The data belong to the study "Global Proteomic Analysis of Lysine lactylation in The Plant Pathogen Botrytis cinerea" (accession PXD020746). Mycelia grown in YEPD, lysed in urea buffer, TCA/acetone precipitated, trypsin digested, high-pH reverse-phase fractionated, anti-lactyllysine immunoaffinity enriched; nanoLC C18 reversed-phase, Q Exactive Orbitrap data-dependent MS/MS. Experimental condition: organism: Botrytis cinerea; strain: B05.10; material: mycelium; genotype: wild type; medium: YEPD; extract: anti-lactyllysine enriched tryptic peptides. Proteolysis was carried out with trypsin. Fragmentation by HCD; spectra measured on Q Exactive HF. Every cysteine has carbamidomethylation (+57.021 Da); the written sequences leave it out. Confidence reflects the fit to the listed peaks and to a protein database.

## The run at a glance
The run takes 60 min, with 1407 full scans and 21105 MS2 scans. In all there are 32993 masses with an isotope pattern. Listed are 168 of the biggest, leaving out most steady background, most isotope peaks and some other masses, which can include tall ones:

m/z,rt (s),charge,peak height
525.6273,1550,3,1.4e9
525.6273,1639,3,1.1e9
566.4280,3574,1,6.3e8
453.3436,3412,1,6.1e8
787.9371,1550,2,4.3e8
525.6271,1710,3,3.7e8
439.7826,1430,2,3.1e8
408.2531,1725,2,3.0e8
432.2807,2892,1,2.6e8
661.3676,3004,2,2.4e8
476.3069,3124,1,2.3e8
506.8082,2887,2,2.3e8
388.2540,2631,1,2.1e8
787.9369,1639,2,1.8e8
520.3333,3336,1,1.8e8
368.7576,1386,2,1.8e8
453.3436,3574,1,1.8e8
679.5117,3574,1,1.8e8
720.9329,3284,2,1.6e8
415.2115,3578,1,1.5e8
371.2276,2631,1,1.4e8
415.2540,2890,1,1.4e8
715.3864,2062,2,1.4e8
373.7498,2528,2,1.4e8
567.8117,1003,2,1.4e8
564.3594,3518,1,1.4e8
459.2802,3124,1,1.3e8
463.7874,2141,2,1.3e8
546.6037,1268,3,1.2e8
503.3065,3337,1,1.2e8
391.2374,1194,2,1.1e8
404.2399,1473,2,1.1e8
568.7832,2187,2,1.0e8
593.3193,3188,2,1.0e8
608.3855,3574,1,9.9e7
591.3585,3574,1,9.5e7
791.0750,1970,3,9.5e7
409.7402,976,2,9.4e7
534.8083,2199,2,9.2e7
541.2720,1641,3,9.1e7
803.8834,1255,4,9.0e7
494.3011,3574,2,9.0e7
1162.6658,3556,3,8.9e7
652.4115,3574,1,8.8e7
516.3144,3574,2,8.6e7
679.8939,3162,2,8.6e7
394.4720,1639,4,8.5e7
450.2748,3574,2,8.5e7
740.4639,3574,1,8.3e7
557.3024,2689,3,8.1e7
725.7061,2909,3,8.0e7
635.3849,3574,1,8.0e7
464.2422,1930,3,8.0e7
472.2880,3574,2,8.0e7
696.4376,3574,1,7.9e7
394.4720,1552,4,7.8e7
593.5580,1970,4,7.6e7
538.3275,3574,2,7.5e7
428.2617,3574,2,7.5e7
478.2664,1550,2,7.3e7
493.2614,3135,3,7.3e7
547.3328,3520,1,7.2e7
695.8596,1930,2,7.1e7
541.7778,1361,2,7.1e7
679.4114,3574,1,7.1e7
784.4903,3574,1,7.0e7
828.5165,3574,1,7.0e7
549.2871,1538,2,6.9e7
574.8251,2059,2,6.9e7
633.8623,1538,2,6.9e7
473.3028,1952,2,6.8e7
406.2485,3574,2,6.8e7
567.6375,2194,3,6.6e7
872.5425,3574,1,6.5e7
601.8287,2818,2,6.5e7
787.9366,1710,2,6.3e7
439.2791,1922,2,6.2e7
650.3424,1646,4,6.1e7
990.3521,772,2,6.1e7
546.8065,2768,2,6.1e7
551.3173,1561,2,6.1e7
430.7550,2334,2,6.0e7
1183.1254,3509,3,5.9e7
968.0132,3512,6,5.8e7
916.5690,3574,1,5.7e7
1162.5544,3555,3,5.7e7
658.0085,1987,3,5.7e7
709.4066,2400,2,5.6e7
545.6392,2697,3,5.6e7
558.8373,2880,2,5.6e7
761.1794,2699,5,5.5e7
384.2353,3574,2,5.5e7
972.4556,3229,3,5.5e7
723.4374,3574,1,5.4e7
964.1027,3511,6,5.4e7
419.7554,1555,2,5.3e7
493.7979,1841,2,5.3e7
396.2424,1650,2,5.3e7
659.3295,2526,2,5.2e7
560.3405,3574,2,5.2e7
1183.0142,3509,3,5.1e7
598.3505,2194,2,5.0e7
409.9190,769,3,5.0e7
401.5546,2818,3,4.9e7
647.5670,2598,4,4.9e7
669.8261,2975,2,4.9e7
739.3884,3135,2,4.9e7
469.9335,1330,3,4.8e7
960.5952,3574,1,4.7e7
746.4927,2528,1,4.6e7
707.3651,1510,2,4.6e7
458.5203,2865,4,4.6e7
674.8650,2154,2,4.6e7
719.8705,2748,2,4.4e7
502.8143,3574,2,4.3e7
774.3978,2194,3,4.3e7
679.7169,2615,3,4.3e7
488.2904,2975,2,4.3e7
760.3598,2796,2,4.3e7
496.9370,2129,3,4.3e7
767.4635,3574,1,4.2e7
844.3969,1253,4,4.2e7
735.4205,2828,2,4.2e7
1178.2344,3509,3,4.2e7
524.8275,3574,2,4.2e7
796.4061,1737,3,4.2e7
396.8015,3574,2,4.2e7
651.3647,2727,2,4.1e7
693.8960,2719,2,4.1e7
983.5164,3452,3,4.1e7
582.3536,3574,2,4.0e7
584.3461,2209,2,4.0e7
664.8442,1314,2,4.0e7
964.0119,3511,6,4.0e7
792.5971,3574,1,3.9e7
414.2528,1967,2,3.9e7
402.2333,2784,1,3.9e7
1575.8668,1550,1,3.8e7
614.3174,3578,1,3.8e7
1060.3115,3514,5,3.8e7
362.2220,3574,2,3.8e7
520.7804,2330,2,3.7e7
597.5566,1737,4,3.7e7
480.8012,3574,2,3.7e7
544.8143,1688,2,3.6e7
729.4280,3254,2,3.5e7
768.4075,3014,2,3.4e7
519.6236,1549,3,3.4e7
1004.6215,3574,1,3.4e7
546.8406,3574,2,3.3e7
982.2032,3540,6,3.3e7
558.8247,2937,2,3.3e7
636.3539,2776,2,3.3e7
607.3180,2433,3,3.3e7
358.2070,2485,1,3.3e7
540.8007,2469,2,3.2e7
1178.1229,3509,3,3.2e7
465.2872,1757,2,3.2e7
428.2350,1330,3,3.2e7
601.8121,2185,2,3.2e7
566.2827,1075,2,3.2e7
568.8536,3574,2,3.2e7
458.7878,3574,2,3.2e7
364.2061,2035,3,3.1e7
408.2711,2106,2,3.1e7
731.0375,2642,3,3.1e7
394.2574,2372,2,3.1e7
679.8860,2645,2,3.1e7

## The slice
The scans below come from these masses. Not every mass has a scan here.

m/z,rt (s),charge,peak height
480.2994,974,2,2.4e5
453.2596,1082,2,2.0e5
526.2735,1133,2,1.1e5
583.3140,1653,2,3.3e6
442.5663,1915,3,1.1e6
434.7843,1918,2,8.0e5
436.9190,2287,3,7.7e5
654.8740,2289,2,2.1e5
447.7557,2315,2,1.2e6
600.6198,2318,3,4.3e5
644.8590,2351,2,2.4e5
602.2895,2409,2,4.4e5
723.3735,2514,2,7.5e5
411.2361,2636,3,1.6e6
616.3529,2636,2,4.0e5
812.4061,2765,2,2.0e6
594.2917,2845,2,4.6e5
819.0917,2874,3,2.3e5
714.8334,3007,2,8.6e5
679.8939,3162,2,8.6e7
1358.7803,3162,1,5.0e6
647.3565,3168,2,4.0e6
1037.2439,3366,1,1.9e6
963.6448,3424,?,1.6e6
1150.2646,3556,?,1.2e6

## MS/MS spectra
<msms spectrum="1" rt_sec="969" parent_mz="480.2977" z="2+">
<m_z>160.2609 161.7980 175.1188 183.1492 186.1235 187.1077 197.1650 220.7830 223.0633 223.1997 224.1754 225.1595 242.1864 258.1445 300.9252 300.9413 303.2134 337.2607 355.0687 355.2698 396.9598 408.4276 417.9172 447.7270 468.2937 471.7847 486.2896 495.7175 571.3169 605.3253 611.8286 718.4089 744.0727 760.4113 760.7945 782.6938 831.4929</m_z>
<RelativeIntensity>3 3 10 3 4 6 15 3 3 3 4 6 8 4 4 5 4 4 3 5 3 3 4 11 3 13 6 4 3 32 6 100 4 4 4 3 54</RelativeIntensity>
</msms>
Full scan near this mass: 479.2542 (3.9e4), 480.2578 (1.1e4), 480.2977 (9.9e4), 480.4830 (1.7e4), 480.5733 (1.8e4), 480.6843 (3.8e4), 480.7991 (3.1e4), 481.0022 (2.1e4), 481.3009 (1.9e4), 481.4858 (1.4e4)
First choice: KLLSK(hib)ER (prob. 55%) or KLLLSTER (prob. 30%)
Another sequence also explains some of the peaks.
Peak labels for the first candidate:
ion	m/z
y1	175.1188
y4	605.3253
y5	718.4089
y6	831.4929
b2	242.1864
b3	355.2698
b2-H2O	224.1754
b2-NH3	225.1595
b3-H2O	337.2607
prec-NH3 2+	471.7847

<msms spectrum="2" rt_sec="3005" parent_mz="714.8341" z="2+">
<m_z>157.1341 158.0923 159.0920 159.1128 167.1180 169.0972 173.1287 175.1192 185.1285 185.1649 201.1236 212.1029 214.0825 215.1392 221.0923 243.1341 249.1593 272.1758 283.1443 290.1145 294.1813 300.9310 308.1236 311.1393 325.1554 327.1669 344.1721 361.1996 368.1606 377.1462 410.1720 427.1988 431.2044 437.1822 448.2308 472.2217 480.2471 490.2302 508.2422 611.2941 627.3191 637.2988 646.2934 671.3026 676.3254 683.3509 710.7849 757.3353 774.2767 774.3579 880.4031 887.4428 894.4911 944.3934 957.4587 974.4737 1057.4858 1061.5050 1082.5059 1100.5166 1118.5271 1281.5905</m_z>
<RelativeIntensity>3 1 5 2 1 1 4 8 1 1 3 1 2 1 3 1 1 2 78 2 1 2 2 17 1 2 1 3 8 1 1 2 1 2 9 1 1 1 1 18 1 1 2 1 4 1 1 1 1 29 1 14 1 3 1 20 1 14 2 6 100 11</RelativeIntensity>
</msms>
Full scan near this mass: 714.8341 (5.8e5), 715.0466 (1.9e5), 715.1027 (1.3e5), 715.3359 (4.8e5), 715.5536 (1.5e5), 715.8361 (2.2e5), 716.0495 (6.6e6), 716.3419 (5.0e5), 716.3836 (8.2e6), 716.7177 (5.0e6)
First choice: FYGSSLYYSWR (prob. 99%)
Peak labels:
ion	m/z
y1	175.1192
y2	361.1996
y3	448.2308
y4	611.2941
y5	774.3579
y6	887.4428
y7	974.4737
y8	1061.5050
y9	1118.5271
y10	1281.5905
b2	311.1393
b3	368.1606
y1-NH3	158.0923
y2-NH3	344.1721
y3-NH3	431.2044
y5-NH3	757.3353
y9-H2O	1100.5166
b4-H2O	437.1822
b6-H2O	637.2988
a2	283.1443
int SL-CO	173.1287
int SL	201.1236
int YG	221.0923
int YGS-H2O	290.1145
int YGS	308.1236
imm W	159.0920

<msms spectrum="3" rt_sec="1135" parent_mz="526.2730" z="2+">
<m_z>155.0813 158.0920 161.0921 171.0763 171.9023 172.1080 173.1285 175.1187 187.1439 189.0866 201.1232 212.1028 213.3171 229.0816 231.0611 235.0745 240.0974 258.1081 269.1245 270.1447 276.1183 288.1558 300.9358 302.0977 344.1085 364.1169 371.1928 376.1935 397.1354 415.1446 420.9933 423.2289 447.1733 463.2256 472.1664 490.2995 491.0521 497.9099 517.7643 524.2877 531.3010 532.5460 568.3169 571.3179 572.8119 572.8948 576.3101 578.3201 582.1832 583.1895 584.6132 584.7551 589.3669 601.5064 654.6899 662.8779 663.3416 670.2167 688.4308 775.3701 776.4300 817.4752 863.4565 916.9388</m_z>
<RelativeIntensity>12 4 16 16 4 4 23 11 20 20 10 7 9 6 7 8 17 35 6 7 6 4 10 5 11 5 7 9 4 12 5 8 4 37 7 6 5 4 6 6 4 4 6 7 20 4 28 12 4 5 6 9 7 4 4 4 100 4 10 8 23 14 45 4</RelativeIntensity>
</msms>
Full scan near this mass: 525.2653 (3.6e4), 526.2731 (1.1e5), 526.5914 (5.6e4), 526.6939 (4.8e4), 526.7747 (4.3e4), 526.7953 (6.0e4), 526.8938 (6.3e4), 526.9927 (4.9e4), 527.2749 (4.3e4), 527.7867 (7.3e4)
First choice: TSSISISSNR (prob. 99%)
Peak labels:
ion	m/z
y1	175.1187
y3	376.1935
y4	463.2256
y5	576.3101
y6	663.3416
y7	776.4300
y8	863.4565
b2	189.0866
b3	276.1183
y1-NH3	158.0920
y8-H2O 2+	423.2289
b2-H2O	171.0763
b3-H2O	258.1081
b4-H2O	371.1928
a2	161.0921
prec-NH3 2+	517.7643
int SI-CO	173.1285
int SI	201.1232
int SSI-H2O	270.1447
int SSI	288.1558

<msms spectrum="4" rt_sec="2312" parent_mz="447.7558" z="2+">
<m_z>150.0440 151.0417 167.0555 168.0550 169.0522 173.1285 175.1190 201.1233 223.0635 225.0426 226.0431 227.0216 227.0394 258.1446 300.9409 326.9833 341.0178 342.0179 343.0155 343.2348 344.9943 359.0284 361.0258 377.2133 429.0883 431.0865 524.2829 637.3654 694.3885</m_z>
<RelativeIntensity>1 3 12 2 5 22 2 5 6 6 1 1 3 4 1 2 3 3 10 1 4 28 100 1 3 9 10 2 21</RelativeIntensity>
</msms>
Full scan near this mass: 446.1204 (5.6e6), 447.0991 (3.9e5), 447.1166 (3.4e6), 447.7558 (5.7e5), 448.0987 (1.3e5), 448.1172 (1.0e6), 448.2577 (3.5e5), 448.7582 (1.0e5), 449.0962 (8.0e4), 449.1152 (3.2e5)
First choice: SLGISVYR (prob. 40%) or SLGIFTTR (prob. 30%)
Another sequence also explains some of the peaks.
Peak labels for the first candidate:
ion	m/z
y1	175.1190
y4	524.2829
y5	637.3654
y6	694.3885
b2	201.1233
b3	258.1446
a2	173.1285

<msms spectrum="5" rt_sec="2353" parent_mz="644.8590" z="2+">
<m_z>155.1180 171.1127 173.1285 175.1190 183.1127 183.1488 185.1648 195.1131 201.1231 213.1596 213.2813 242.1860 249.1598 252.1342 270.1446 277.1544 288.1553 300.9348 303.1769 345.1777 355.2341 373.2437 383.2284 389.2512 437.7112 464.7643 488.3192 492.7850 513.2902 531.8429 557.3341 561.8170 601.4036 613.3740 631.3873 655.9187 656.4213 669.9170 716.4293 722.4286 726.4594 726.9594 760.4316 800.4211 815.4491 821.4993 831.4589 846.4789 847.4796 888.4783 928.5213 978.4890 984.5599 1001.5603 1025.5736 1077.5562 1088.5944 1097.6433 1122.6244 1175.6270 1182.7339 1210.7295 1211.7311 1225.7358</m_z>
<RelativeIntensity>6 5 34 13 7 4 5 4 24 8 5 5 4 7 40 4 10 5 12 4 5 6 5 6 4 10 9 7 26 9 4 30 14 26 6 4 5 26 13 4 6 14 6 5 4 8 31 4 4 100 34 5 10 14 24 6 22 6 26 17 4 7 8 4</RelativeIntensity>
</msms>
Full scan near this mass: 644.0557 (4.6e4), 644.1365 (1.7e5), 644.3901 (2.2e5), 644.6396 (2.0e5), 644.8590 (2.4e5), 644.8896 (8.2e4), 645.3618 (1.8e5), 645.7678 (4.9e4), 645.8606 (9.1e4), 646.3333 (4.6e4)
First choice: ISSIGDDLVK(hib)R (prob. 90%)
Peak labels:
ion	m/z
y1	175.1190
y2	389.2512
y3	488.3192
y4	601.4036
y5	716.4293
y6	831.4589
y7	888.4783
y8	1001.5603
y9	1088.5944
y10	1175.6270
b2	201.1231
b3	288.1553
b2-H2O	183.1127
b3-H2O	270.1446
b4-H2O	383.2284
a2	173.1285
int IG	171.1127
int LV-CO	185.1648
int LV	213.1596
int SSIG	345.1777

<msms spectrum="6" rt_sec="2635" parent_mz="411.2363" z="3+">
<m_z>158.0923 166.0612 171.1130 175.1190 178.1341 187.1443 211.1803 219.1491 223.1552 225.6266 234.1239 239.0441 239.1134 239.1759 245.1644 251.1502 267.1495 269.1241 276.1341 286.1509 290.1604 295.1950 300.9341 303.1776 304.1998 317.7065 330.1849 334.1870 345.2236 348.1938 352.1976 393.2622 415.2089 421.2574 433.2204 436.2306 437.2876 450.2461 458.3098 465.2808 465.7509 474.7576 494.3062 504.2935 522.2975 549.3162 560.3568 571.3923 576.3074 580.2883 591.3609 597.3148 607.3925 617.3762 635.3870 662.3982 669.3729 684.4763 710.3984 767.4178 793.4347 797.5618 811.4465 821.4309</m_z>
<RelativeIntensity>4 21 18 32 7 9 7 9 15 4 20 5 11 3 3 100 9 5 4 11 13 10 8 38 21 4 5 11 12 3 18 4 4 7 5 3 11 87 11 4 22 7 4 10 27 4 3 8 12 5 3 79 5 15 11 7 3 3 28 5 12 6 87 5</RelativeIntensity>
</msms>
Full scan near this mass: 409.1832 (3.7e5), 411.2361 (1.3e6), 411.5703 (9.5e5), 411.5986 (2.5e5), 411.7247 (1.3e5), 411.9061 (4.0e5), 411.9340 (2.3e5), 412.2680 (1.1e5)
First choice: GILHTIFFQR (prob. 99%)
Peak labels:
ion	m/z
y1	175.1190
y2	303.1776
y3	450.2461
y3 2+	225.6266
y4	597.3148
y5	710.3984
y6	811.4465
y7 2+	474.7576
b2	171.1130
b4	421.2574
b6	635.3870
y1-NH3	158.0923
y2-NH3	286.1509
y3-NH3	433.2204
y4-NH3	580.2883
y6-H2O	793.4347
y7-H2O 2+	465.7509
b5-H2O	504.2935
b6-H2O	617.3762
a4	393.2622
a6	607.3925
int LH-CO	223.1552
int HT	239.1134
int LH	251.1502
int FQ	276.1341
int LHT-H2O	334.1870
int LHT	352.1976
int ILHT	465.2808
Likely also present: LNAHLLILAVR/3 at m/z 411.60, with y3 345.2236, b4 436.2306, y4 458.3098, b5 549.3162, y5 571.3923, b6 662.3982, y6 684.4763, y7 797.5618

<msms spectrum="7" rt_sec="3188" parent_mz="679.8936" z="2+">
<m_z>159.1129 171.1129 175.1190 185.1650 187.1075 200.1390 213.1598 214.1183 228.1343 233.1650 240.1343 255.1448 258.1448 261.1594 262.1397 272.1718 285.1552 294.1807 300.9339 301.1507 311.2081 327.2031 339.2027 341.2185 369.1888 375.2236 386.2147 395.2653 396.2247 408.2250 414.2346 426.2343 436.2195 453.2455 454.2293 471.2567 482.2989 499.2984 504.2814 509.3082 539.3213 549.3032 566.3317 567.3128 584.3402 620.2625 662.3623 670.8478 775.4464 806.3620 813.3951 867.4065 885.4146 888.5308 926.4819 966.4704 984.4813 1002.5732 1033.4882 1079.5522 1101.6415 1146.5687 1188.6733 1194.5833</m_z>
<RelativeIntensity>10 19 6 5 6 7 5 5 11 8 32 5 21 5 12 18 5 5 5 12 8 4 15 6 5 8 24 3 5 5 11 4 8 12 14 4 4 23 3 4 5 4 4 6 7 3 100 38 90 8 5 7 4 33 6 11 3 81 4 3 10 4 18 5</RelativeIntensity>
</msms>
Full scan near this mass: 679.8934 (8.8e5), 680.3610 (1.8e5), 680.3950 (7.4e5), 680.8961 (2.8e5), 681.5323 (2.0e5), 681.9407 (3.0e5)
First choice: GISVNLIYINPR (prob. 99%)
Peak labels:
ion	m/z
y1	175.1190
y2	272.1718
y3	386.2147
y4	499.2984
y5	662.3623
y6	775.4464
y7	888.5308
y8	1002.5732
y9	1101.6415
y10	1188.6733
b2	171.1129
b3	258.1448
b5	471.2567
b6	584.3402
y2-NH3	255.1448
y3-NH3	369.1888
b3-H2O	240.1343
b4-H2O	339.2027
b5-H2O	453.2455
b5-NH3	454.2293
b6-H2O	566.3317
b6-NH3	567.3128
int SV-CO	159.1129
int SV	187.1075
int NL-CO	200.1390
int VN	214.1183
int NL	228.1343
int SVN	301.1507
int VNL	327.2031
int NLI	341.2185
int ISVN	414.2346
int NLIY	504.2814

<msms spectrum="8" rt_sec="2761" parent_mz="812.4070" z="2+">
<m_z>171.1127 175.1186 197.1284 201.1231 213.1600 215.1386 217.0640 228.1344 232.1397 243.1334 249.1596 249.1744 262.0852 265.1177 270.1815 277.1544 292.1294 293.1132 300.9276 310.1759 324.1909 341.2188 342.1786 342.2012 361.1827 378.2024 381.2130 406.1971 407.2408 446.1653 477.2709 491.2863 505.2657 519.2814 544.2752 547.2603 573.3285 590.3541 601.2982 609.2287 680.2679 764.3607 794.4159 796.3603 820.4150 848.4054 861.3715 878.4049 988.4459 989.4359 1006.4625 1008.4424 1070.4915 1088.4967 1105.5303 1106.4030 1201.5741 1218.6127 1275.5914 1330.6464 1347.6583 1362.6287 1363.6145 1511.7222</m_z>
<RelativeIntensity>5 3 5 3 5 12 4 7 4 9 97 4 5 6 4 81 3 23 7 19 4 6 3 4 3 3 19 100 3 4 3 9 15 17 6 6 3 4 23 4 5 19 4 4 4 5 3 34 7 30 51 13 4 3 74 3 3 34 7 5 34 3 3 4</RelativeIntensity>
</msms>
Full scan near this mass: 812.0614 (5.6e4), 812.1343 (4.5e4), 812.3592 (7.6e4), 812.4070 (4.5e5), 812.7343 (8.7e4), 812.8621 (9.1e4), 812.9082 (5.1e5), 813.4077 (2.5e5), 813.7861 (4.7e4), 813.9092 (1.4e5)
First choice: LYEIVQNYGYAYK (prob. 99%)
Peak labels:
ion	m/z
y2	310.1759
y3	381.2130
y4	544.2752
y5	601.2982
y6	764.3607
y7	878.4049
y8	1006.4625
y9	1105.5303
y10	1218.6127
y11	1347.6583
b2	277.1544
b3	406.1971
b4	519.2814
y7-NH3	861.3715
y8-NH3	989.4359
y9-NH3	1088.4967
a2	249.1596
a3	378.2024
a4	491.2863
int IV	213.1600
int EI-CO	215.1386
int VQ	228.1344
int EI	243.1334
int YE-CO	265.1177
int GYA	292.1294
int YE	293.1132
int EIV-H2O	324.1909
int IVQ	341.2188
int VQN	342.1786
int EIV	342.2012
int YEIV	505.2657

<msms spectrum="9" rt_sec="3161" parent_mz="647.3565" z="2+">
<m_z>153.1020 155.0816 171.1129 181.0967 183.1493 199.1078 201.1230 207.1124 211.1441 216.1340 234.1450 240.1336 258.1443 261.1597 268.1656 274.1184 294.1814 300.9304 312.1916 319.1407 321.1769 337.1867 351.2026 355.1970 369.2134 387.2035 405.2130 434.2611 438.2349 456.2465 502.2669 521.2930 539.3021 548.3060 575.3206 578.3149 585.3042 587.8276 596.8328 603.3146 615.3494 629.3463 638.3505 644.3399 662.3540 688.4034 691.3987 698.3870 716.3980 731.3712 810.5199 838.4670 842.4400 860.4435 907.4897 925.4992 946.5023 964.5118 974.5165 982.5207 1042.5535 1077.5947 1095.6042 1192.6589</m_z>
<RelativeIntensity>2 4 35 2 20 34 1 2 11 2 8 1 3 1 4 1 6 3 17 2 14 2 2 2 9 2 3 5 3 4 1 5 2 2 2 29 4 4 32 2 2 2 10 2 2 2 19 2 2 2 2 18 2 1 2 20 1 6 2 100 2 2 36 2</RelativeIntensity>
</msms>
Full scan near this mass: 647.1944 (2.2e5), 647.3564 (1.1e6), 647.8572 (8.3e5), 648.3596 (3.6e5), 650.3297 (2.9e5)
First choice: TPIGSFLGSLSSK (prob. 99%)
Peak labels:
ion	m/z
y2	234.1450
y3	321.1769
y4	434.2611
y5	521.2930
y6	578.3149
y7	691.3987
y8	838.4670
y9	925.4992
y10	982.5207
y11	1095.6042
y11 2+	548.3060
y12	1192.6589
y12 2+	596.8328
b2	199.1078
b3	312.1916
b4	369.2134
b5	456.2465
b6	603.3146
b7	716.3980
b9	860.4435
y2-H2O	216.1340
y9-H2O	907.4897
y10-H2O	964.5118
y11-H2O	1077.5947
y11-H2O 2+	539.3021
y12-H2O 2+	587.8276
b2-H2O	181.0967
b3-H2O	294.1814
b4-H2O	351.2026
b5-H2O	438.2349
b6-H2O	585.3042
b7-H2O	698.3870
b9-H2O	842.4400
b11-H2O	1042.5535
a2	171.1129
a6	575.3206
a7	688.4034
prec-H2O 2+	638.3505
int PI-CO	183.1493
int SL	201.1230
int PI	211.1441
int IGS-H2O	240.1336
int IGS	258.1443
int FL	261.1597
int PIG	268.1656
int PIGS	355.1970
int IGSF	405.2130
int PIGSF	502.2669
int PIGSFL	615.3494

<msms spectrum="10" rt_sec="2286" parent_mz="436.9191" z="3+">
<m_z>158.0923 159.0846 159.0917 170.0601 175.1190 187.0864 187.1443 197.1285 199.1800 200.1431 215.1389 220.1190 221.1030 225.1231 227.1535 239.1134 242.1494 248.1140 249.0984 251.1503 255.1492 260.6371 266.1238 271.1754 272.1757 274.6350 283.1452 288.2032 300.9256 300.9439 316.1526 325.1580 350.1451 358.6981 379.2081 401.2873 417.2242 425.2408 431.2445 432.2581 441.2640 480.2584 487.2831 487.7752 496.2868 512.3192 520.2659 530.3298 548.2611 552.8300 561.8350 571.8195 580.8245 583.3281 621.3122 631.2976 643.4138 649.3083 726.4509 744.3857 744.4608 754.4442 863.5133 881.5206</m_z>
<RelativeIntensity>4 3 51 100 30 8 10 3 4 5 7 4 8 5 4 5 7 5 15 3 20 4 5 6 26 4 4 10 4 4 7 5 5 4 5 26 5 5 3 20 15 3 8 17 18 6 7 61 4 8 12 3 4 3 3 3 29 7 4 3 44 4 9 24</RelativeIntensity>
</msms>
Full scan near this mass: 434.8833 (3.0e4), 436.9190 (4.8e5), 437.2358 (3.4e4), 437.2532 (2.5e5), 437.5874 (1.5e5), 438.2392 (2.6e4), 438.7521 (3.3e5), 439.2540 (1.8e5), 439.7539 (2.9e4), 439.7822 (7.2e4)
First choice: WIQHTIEILR (prob. 99%)
Peak labels:
ion	m/z
y1	175.1190
y2	288.2032
y3	401.2873
y4	530.3298
y5	643.4138
y6	744.4608
y7	881.5206
y7 2+	441.2640
y9 2+	561.8350
b4 2+	283.1452
y1-NH3	158.0923
y2-NH3	271.1754
y4-H2O	512.3192
y6-H2O	726.4509
y7-H2O	863.5133
y7-H2O 2+	432.2581
y8-H2O 2+	496.2868
y9-H2O 2+	552.8300
b4-NH3	548.2611
b4-NH3 2+	274.6350
b5-NH3	649.3083
b5-NH3 2+	325.1580
a2	272.1757
prec-NH3 3+	431.2445
int TI-CO	187.1443
int TI-H2O	197.1285
int TI	215.1389
int HT-H2O	221.1030
int HT	239.1134
int IQ	242.1494
int QH	266.1238
int IQH	379.2081
int IQHT	480.2584
imm W	159.0917

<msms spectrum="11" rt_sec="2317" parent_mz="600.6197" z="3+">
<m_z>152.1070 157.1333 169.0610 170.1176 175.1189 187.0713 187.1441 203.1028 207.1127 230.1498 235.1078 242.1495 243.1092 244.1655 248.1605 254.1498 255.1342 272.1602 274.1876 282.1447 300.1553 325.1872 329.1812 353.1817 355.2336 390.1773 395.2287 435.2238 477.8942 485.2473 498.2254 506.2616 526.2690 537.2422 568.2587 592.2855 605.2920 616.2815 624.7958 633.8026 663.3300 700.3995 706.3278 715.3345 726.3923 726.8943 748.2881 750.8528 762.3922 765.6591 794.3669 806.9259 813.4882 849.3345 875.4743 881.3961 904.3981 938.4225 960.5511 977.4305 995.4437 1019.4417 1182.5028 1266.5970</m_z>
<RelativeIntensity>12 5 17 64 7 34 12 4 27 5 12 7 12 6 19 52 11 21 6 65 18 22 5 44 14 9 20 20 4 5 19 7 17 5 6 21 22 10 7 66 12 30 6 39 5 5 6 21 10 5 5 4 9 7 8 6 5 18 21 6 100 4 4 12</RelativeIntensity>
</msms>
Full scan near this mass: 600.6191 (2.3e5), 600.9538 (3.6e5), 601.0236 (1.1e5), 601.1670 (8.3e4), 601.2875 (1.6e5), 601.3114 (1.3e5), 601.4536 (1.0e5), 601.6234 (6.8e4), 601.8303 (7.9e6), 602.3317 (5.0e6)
First choice: EGIAYGK(hib)GGSMHMFTK (prob. 90%)
Peak labels:
ion	m/z
y2	248.1605
y3	395.2287
y4	526.2690
y5	663.3300
y6	794.3669
y7	881.3961
y8	938.4225
y9	995.4437
y9 2+	498.2254
y10 2+	605.2920
y11	1266.5970
y11 2+	633.8026
y12 2+	715.3345
y13 2+	750.8528
b2	187.0713
b3	300.1553
y2-H2O	230.1498
y9-H2O	977.4305
y11-H2O 2+	624.7958
y12-H2O 2+	706.3278
b2-H2O	169.0610
b3-H2O	282.1447
b4-H2O	353.1817
a3	272.1602
int AY-CO	207.1127
int AY	235.1078
int GIA	242.1495
int GK(hib)G	329.1812
int YGK(hib)	435.2238
int AYGK(hib)	506.2616

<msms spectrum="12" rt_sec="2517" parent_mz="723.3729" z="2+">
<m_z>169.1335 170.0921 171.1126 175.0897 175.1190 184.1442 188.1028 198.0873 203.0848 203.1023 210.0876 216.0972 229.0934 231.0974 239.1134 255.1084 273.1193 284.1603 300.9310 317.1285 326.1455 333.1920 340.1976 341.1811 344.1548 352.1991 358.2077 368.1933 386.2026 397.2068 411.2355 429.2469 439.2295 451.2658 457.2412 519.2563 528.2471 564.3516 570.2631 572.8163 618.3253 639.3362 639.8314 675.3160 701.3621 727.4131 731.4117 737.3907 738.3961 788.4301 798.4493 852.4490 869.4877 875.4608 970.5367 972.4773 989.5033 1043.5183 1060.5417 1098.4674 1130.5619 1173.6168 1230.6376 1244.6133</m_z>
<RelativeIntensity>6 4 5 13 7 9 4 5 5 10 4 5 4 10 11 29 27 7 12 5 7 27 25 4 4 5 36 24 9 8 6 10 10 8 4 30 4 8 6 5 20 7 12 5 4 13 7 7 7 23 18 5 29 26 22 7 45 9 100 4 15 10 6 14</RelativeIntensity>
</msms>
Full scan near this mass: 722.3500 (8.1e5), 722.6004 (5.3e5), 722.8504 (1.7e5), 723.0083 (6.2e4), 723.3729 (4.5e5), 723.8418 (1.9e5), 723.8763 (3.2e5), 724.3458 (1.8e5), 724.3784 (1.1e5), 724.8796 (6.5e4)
First choice: GGTGIANSGLVGEWK (prob. 99%)
Peak labels:
ion	m/z
y2	333.1920
y4	519.2563
y5	618.3253
y6	731.4117
y7	788.4301
y8	875.4608
y9	989.5033
y10	1060.5417
y11	1173.6168
y12	1230.6376
b3	216.0972
b4	273.1193
b5	386.2026
b6	457.2412
y9-NH3	972.4773
y10-NH3	1043.5183
b3-H2O	198.0873
b4-H2O	255.1084
b5-H2O	368.1933
b6-H2O	439.2295
a3	188.1028
a5	358.2077
a6	429.2469
int GI	171.1126
Likely also present: AMNCTAAYIYIR/2 at m/z 723.85, with y1 175.1190, b2 203.0848, b3 317.1285, y3 451.2658, y4 564.3516, y5 727.4131, y6 798.4493, y7 869.4877, y8 970.5367, y9 1130.5619, y10 1244.6133

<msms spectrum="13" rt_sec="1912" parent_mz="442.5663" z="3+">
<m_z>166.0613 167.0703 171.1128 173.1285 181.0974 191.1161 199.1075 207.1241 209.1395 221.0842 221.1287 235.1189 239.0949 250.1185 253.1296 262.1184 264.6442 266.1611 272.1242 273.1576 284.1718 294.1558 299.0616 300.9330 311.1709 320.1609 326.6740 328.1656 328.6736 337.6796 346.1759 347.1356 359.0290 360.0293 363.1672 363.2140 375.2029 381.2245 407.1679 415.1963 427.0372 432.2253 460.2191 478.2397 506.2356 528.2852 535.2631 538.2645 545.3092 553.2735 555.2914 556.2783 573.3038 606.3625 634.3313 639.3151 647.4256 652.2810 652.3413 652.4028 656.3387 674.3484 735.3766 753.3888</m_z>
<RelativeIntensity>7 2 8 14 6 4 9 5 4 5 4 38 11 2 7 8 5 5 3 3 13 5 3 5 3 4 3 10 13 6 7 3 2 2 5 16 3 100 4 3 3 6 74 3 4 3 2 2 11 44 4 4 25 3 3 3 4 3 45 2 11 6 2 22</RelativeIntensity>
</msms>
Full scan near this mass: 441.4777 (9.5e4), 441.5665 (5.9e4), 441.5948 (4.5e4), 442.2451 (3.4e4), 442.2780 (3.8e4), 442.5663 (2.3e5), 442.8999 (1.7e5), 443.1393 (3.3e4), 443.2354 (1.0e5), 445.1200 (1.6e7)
First choice: PTFNITVGDPHK (prob. 99%)
Peak labels:
ion	m/z
y2	284.1718
y3	381.2245
y3 2+	191.1161
y5	553.2735
y6	652.3413
y6 2+	326.6740
y7	753.3888
b2	199.1075
b3	346.1759
b4	460.2191
b5	573.3038
b6	674.3484
y2-H2O	266.1611
y3-H2O	363.2140
y4-H2O	478.2397
y5-H2O	535.2631
y6-H2O	634.3313
y7-H2O	735.3766
b2-H2O	181.0974
b3-H2O	328.1656
b5-H2O	555.2914
b5-NH3	556.2783
b6-H2O	656.3387
a2	171.1128
a4	432.2253
a5	545.3092
int PH-CO	207.1241
int PH	235.1189
int FN	262.1184
int VGD	272.1242
int TFN	363.1672
int FNI	375.2029
int GDPH	407.1679

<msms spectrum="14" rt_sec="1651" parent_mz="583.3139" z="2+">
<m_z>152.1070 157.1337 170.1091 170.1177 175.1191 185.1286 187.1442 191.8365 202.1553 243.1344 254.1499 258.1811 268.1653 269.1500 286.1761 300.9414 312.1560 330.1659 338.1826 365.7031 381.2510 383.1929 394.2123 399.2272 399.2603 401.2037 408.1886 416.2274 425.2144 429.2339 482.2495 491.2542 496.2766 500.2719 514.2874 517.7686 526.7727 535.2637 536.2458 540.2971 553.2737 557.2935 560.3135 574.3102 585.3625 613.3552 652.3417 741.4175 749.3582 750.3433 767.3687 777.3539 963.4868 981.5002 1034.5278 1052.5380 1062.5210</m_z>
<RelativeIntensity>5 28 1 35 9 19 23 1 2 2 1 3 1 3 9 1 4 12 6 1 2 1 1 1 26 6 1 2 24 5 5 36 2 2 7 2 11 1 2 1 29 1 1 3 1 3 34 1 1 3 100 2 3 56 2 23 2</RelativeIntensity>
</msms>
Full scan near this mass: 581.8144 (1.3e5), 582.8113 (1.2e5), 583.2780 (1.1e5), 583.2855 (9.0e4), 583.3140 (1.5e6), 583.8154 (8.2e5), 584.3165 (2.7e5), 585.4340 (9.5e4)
First choice: LAK(hib)DVQSYR (prob. 90%)
Peak labels:
ion	m/z
y1	175.1191
y2	338.1826
y3	425.2144
y4	553.2737
y5	652.3417
y6	767.3687
y7	981.5002
y7 2+	491.2542
y8	1052.5380
y8 2+	526.7727
b2	185.1286
b3	399.2603
b4	514.2874
b5	613.3552
b6	741.4175
y3-NH3	408.1886
y4-H2O	535.2637
y4-NH3	536.2458
y6-H2O	749.3582
y6-NH3	750.3433
y7-H2O	963.4868
y7-H2O 2+	482.2495
y8-H2O	1034.5278
y8-H2O 2+	517.7686
b3-H2O	381.2510
b4-H2O	496.2766
a2	157.1337
a5	585.3625
prec-H2O 2+	574.3102
int AK(hib)-CO	258.1811
int AK(hib)	286.1761
int K(hib)D	330.1659
int AK(hib)D	401.2037
int K(hib)DV	429.2339
int AK(hib)DV	500.2719
int K(hib)DVQ	557.2935

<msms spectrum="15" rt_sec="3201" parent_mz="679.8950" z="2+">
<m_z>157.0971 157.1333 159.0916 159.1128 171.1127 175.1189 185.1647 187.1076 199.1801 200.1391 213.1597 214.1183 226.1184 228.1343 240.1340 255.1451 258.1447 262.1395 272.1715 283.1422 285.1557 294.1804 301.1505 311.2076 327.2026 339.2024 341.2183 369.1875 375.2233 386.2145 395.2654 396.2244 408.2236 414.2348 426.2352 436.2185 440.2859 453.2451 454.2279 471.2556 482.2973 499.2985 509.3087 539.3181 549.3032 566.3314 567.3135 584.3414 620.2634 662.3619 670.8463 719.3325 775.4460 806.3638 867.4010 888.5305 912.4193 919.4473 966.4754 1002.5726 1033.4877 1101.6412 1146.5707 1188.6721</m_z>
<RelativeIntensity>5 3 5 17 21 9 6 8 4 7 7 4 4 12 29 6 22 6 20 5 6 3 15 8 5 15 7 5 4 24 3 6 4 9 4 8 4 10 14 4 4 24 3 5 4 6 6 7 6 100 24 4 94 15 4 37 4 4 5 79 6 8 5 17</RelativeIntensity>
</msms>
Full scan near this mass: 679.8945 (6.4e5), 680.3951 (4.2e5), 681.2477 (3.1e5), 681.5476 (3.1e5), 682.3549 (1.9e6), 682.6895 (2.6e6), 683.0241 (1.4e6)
The same precursor as scan 7 and at about the same time. Shared peaks include scan 7's y3, y4, y5, y6, y7, y8, y9 and y10.
First choice: GISVNLIYINPR (prob. 99%)
Peak labels:
ion	m/z
y1	175.1189
y2	272.1715
y3	386.2145
y4	499.2985
y5	662.3619
y6	775.4460
y7	888.5305
y8	1002.5726
y9	1101.6412
y10	1188.6721
b2	171.1127
b3	258.1447
b5	471.2556
b6	584.3414
y2-NH3	255.1451
y3-NH3	369.1875
b3-H2O	240.1340
b4-H2O	339.2024
b5-H2O	453.2451
b5-NH3	454.2279
b6-H2O	566.3314
b6-NH3	567.3135
int SV-CO	159.1128
int SV	187.1076
int NL-CO	200.1391
int VN	214.1183
int NL	228.1343
int SVN-H2O	283.1422
int SVN	301.1505
int VNL	327.2026
int NLI	341.2183
int ISVN	414.2348
int VNLI	440.2859

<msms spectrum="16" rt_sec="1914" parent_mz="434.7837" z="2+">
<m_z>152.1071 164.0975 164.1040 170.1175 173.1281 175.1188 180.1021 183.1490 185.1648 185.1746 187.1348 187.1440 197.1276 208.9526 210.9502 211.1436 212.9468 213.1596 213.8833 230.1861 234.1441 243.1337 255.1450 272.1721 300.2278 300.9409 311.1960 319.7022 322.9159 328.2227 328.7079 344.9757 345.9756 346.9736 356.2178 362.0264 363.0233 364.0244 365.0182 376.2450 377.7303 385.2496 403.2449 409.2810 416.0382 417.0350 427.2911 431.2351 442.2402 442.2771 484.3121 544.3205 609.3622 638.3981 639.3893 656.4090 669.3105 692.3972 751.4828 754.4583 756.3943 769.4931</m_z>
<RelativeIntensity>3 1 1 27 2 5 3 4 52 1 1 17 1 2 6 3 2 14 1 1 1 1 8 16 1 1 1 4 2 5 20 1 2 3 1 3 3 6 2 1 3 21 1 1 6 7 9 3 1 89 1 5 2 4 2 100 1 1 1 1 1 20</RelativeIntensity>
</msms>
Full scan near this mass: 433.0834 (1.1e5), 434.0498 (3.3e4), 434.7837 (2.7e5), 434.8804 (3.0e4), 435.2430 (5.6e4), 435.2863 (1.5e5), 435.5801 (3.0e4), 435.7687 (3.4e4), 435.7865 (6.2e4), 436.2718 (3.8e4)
First choice: LVK(hib)GLPR (prob. 85%)
Peak labels:
ion	m/z
y1	175.1188
y2	272.1721
y4	442.2771
y5	656.4090
y5 2+	328.7079
b2	213.1596
b3	427.2911
b4	484.3121
y2-NH3	255.1450
b3-H2O	409.2810
b4-NH3 2+	234.1441
a2	185.1648
int LP-CO	183.1490
int LP	211.1436

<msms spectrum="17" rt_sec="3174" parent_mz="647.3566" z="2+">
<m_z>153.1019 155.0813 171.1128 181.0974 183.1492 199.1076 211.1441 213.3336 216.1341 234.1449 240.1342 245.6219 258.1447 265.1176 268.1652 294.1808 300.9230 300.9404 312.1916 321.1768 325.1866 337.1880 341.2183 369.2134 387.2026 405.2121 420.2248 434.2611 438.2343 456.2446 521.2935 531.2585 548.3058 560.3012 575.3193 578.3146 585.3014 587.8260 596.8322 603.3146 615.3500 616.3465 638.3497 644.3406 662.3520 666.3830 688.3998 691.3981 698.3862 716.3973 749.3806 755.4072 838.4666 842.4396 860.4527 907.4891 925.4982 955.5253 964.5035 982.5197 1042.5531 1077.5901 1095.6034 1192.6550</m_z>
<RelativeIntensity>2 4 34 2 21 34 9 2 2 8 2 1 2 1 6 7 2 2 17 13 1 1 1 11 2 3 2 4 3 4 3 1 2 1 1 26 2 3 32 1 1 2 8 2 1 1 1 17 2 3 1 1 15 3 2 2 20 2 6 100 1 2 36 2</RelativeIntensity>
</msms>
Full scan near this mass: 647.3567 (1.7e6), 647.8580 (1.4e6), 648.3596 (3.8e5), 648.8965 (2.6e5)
The same precursor as scan 9 and at about the same time. The peaks in common include scan 9's y7, y8, y9, y10, y11, y11 2+, y12 and y12 2+.
First choice: TPIGSFLGSLSSK (prob. 99%)
Peak labels:
ion	m/z
y2	234.1449
y3	321.1768
y4	434.2611
y5	521.2935
y6	578.3146
y7	691.3981
y8	838.4666
y9	925.4982
y10	982.5197
y11	1095.6034
y11 2+	548.3058
y12	1192.6550
y12 2+	596.8322
b2	199.1076
b3	312.1916
b4	369.2134
b5	456.2446
b6	603.3146
b7	716.3973
b9	860.4527
y2-H2O	216.1341
y6-H2O	560.3012
y9-H2O	907.4891
y10-H2O	964.5035
y11-H2O	1077.5901
y12-H2O 2+	587.8260
b2-H2O	181.0974
b3-H2O	294.1808
b5-H2O	438.2343
b6-H2O	585.3014
b7-H2O	698.3862
b8-H2O	755.4072
b9-H2O	842.4396
b10-H2O	955.5253
b11-H2O	1042.5531
a2	171.1128
a4	341.2183
a6	575.3193
a7	688.3998
prec-H2O 2+	638.3497
int PI-CO	183.1492
int PI	211.1441
int IGS-H2O	240.1342
int IGS	258.1447
int PIG	268.1652
int IGSF	405.2121
int PIGSFL	615.3500

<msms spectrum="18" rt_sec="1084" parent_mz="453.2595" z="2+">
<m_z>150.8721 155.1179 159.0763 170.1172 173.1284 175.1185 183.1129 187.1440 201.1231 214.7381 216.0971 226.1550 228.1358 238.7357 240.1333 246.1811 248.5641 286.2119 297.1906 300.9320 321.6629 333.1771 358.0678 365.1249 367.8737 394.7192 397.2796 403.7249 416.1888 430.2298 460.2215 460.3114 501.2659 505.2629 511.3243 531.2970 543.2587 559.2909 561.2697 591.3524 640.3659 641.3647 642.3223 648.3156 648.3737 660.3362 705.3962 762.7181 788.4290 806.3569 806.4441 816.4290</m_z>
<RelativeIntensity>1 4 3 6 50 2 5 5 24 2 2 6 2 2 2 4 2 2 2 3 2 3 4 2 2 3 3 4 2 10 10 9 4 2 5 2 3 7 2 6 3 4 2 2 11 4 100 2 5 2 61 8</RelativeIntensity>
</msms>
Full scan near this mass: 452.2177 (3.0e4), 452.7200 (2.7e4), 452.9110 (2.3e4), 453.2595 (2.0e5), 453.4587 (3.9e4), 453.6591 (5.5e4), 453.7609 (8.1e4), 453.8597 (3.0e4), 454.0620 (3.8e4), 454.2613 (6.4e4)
First choice: VTGGMK(hib)VK (prob. 90%)
Peak labels:
ion	m/z
y2	246.1811
y3	460.3114
y4	591.3524
y5	648.3737
y6	705.3962
y7	806.4441
y7 2+	403.7249
b2	201.1231
b6	660.3362
y7-H2O	788.4290
y7-H2O 2+	394.7192
b2-H2O	183.1129
b3-H2O	240.1333
b6-H2O	642.3223
a2	173.1284
int TG	159.0763
int TGG	216.0971
int GGMK(hib)	460.2215

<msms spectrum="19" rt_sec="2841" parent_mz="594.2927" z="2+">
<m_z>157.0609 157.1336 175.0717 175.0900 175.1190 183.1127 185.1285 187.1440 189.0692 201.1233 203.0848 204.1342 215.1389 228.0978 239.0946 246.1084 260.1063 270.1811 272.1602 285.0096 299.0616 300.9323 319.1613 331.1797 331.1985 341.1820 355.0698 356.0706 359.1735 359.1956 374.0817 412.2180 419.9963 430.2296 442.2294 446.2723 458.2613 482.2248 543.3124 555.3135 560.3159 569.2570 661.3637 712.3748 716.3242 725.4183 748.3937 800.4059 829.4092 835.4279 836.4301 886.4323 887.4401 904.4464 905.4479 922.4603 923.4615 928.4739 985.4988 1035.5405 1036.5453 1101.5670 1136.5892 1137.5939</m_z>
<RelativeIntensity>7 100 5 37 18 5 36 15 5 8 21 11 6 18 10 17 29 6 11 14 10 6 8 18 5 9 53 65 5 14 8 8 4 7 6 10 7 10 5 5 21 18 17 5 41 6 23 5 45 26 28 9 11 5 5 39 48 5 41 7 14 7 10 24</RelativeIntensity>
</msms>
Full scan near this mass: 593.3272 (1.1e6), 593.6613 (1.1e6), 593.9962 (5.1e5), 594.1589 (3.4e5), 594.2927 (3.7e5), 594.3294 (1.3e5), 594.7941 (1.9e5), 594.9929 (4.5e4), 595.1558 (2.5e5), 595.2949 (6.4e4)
First choice: AMGVLFSYDGK (prob. 99%)
Peak labels:
ion	m/z
y2	204.1342
y3	319.1613
y4	482.2248
y5	569.2570
y6	716.3242
y7	829.4092
y8	928.4739
y9	985.4988
b2	203.0848
b3	260.1063
b4	359.1735
a2	175.0900
a4	331.1797
int GVL	270.1811

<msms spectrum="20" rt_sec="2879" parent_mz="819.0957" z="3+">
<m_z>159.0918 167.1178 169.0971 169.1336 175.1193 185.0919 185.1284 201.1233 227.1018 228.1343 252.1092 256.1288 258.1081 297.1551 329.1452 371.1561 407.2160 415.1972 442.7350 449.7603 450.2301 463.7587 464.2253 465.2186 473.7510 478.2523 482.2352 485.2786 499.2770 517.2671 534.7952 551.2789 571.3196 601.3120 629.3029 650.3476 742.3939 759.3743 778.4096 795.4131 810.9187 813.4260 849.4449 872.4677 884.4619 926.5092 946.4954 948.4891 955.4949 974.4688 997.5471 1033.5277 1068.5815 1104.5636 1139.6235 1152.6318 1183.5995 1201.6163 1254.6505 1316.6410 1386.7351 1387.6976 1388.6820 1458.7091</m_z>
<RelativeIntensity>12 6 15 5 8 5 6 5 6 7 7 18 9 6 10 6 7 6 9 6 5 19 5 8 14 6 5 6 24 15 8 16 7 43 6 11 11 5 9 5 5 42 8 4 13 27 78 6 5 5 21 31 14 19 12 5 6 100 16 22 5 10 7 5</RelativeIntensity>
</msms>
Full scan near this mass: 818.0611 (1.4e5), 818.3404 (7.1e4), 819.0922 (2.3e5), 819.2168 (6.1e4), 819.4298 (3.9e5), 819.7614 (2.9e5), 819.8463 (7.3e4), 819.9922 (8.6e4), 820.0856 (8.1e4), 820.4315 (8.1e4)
First choice: GTHSVFLALAAADPASPAQVTSSTR (prob. 90%)
Peak labels:
ion	m/z
y1	175.1193
y4	450.2301
y5	551.2789
y6	650.3476
y7	778.4096
y8	849.4449
y9	946.4954
y9 2+	473.7510
y10	1033.5277
y10 2+	517.2671
y11	1104.5636
y12	1201.6163
y12 2+	601.3120
y13	1316.6410
y15	1458.7091
b5	482.2352
b6	629.3029
b7	742.3939
b8	813.4260
b8 2+	407.2160
b9	926.5092
b9 2+	463.7587
b10	997.5471
b10 2+	499.2770
b11	1068.5815
b11 2+	534.7952
b12	1139.6235
b13	1254.6505
y12-H2O	1183.5995
b5-H2O	464.2253
b8-H2O	795.4131
int PA	169.0971
int SP	185.0919
int LA	185.1284
int VT	201.1233
int QV	228.1343
int PAS	256.1288
int AAD	258.1081
int PAQ	297.1551
int AAAD	329.1452
int DPAS	371.1561

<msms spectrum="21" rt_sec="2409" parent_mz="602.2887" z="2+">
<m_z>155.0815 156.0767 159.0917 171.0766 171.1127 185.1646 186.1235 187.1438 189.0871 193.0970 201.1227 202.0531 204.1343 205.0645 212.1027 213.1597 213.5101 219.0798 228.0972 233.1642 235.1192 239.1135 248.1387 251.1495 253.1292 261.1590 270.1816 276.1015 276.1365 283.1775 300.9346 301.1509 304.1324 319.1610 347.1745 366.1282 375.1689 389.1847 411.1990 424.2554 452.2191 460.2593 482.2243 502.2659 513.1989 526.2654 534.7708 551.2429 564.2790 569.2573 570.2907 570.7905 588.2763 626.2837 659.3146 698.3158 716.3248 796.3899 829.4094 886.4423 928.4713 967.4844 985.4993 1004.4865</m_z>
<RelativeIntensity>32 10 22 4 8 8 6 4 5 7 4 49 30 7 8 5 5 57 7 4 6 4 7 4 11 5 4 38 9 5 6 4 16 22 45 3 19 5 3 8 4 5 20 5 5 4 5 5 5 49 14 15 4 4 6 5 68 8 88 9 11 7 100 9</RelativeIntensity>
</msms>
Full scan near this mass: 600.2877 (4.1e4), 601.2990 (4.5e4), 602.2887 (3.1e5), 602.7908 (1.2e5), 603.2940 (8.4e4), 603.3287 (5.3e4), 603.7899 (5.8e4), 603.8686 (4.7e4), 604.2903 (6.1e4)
Relative to scan 19, the neutral mass is about 15.99 Da heavier. Recurring here: that scan's y2, y3, y4, y5, y6, y7, y8 and y9. Shifted by that mass: that scan's b2 to 219.0798, b3 to 276.1015, b4 to 375.1689.
First choice: AM(ox)GVLFSYDGK (prob. 99%)
Peak labels:
ion	m/z
y2	204.1343
y3	319.1610
y4	482.2243
y5	569.2573
y6	716.3248
y7	829.4094
y8	928.4713
y9	985.4993
b2	219.0798
b3	276.1015
b4	375.1689
y2-H2O	186.1235
y3-H2O	301.1509
y5-H2O	551.2429
y6-H2O	698.3158
y9-H2O	967.4844
b2-CH4SO	155.0815
b3-CH4SO	212.1027
b5-CH4SO	424.2554
a4	347.1745
prec-CH4SO 2+	570.2907
int VL-CO	185.1646
int M(ox)G	205.0645
int VL	213.1597
int LF-CO	233.1642
int LF	261.1590
int GVL	270.1816
int M(ox)GV	304.1324
int SYD	366.1282
int FSYD	513.1989
prec-CH4SO 2+ isotope	570.7905

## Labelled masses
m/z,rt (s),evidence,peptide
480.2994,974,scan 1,KLLSK(hib)ER (uncertain)
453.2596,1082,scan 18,VTGGMK(hib)VK
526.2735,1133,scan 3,TSSISISSNR
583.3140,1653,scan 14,LAK(hib)DVQSYR
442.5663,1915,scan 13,PTFNITVGDPHK
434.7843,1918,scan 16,LVK(hib)GLPR
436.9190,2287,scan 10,WIQHTIEILR
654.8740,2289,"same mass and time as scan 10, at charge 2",WIQHTIEILR
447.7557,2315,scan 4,SLGISVYR (only a guess)
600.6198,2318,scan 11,EGIAYGK(hib)GGSMHMFTK
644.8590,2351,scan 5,ISSIGDDLVK(hib)R
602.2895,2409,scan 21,AM(ox)GVLFSYDGK
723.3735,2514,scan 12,GGTGIANSGLVGEWK
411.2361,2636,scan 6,GILHTIFFQR
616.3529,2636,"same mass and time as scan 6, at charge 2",GILHTIFFQR
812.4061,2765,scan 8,LYEIVQNYGYAYK
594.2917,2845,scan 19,AMGVLFSYDGK
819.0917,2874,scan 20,GTHSVFLALAAADPASPAQVTSSTR
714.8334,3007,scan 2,FYGSSLYYSWR
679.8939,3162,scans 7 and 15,GISVNLIYINPR
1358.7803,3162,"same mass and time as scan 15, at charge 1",GISVNLIYINPR
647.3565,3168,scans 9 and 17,TPIGSFLGSLSSK
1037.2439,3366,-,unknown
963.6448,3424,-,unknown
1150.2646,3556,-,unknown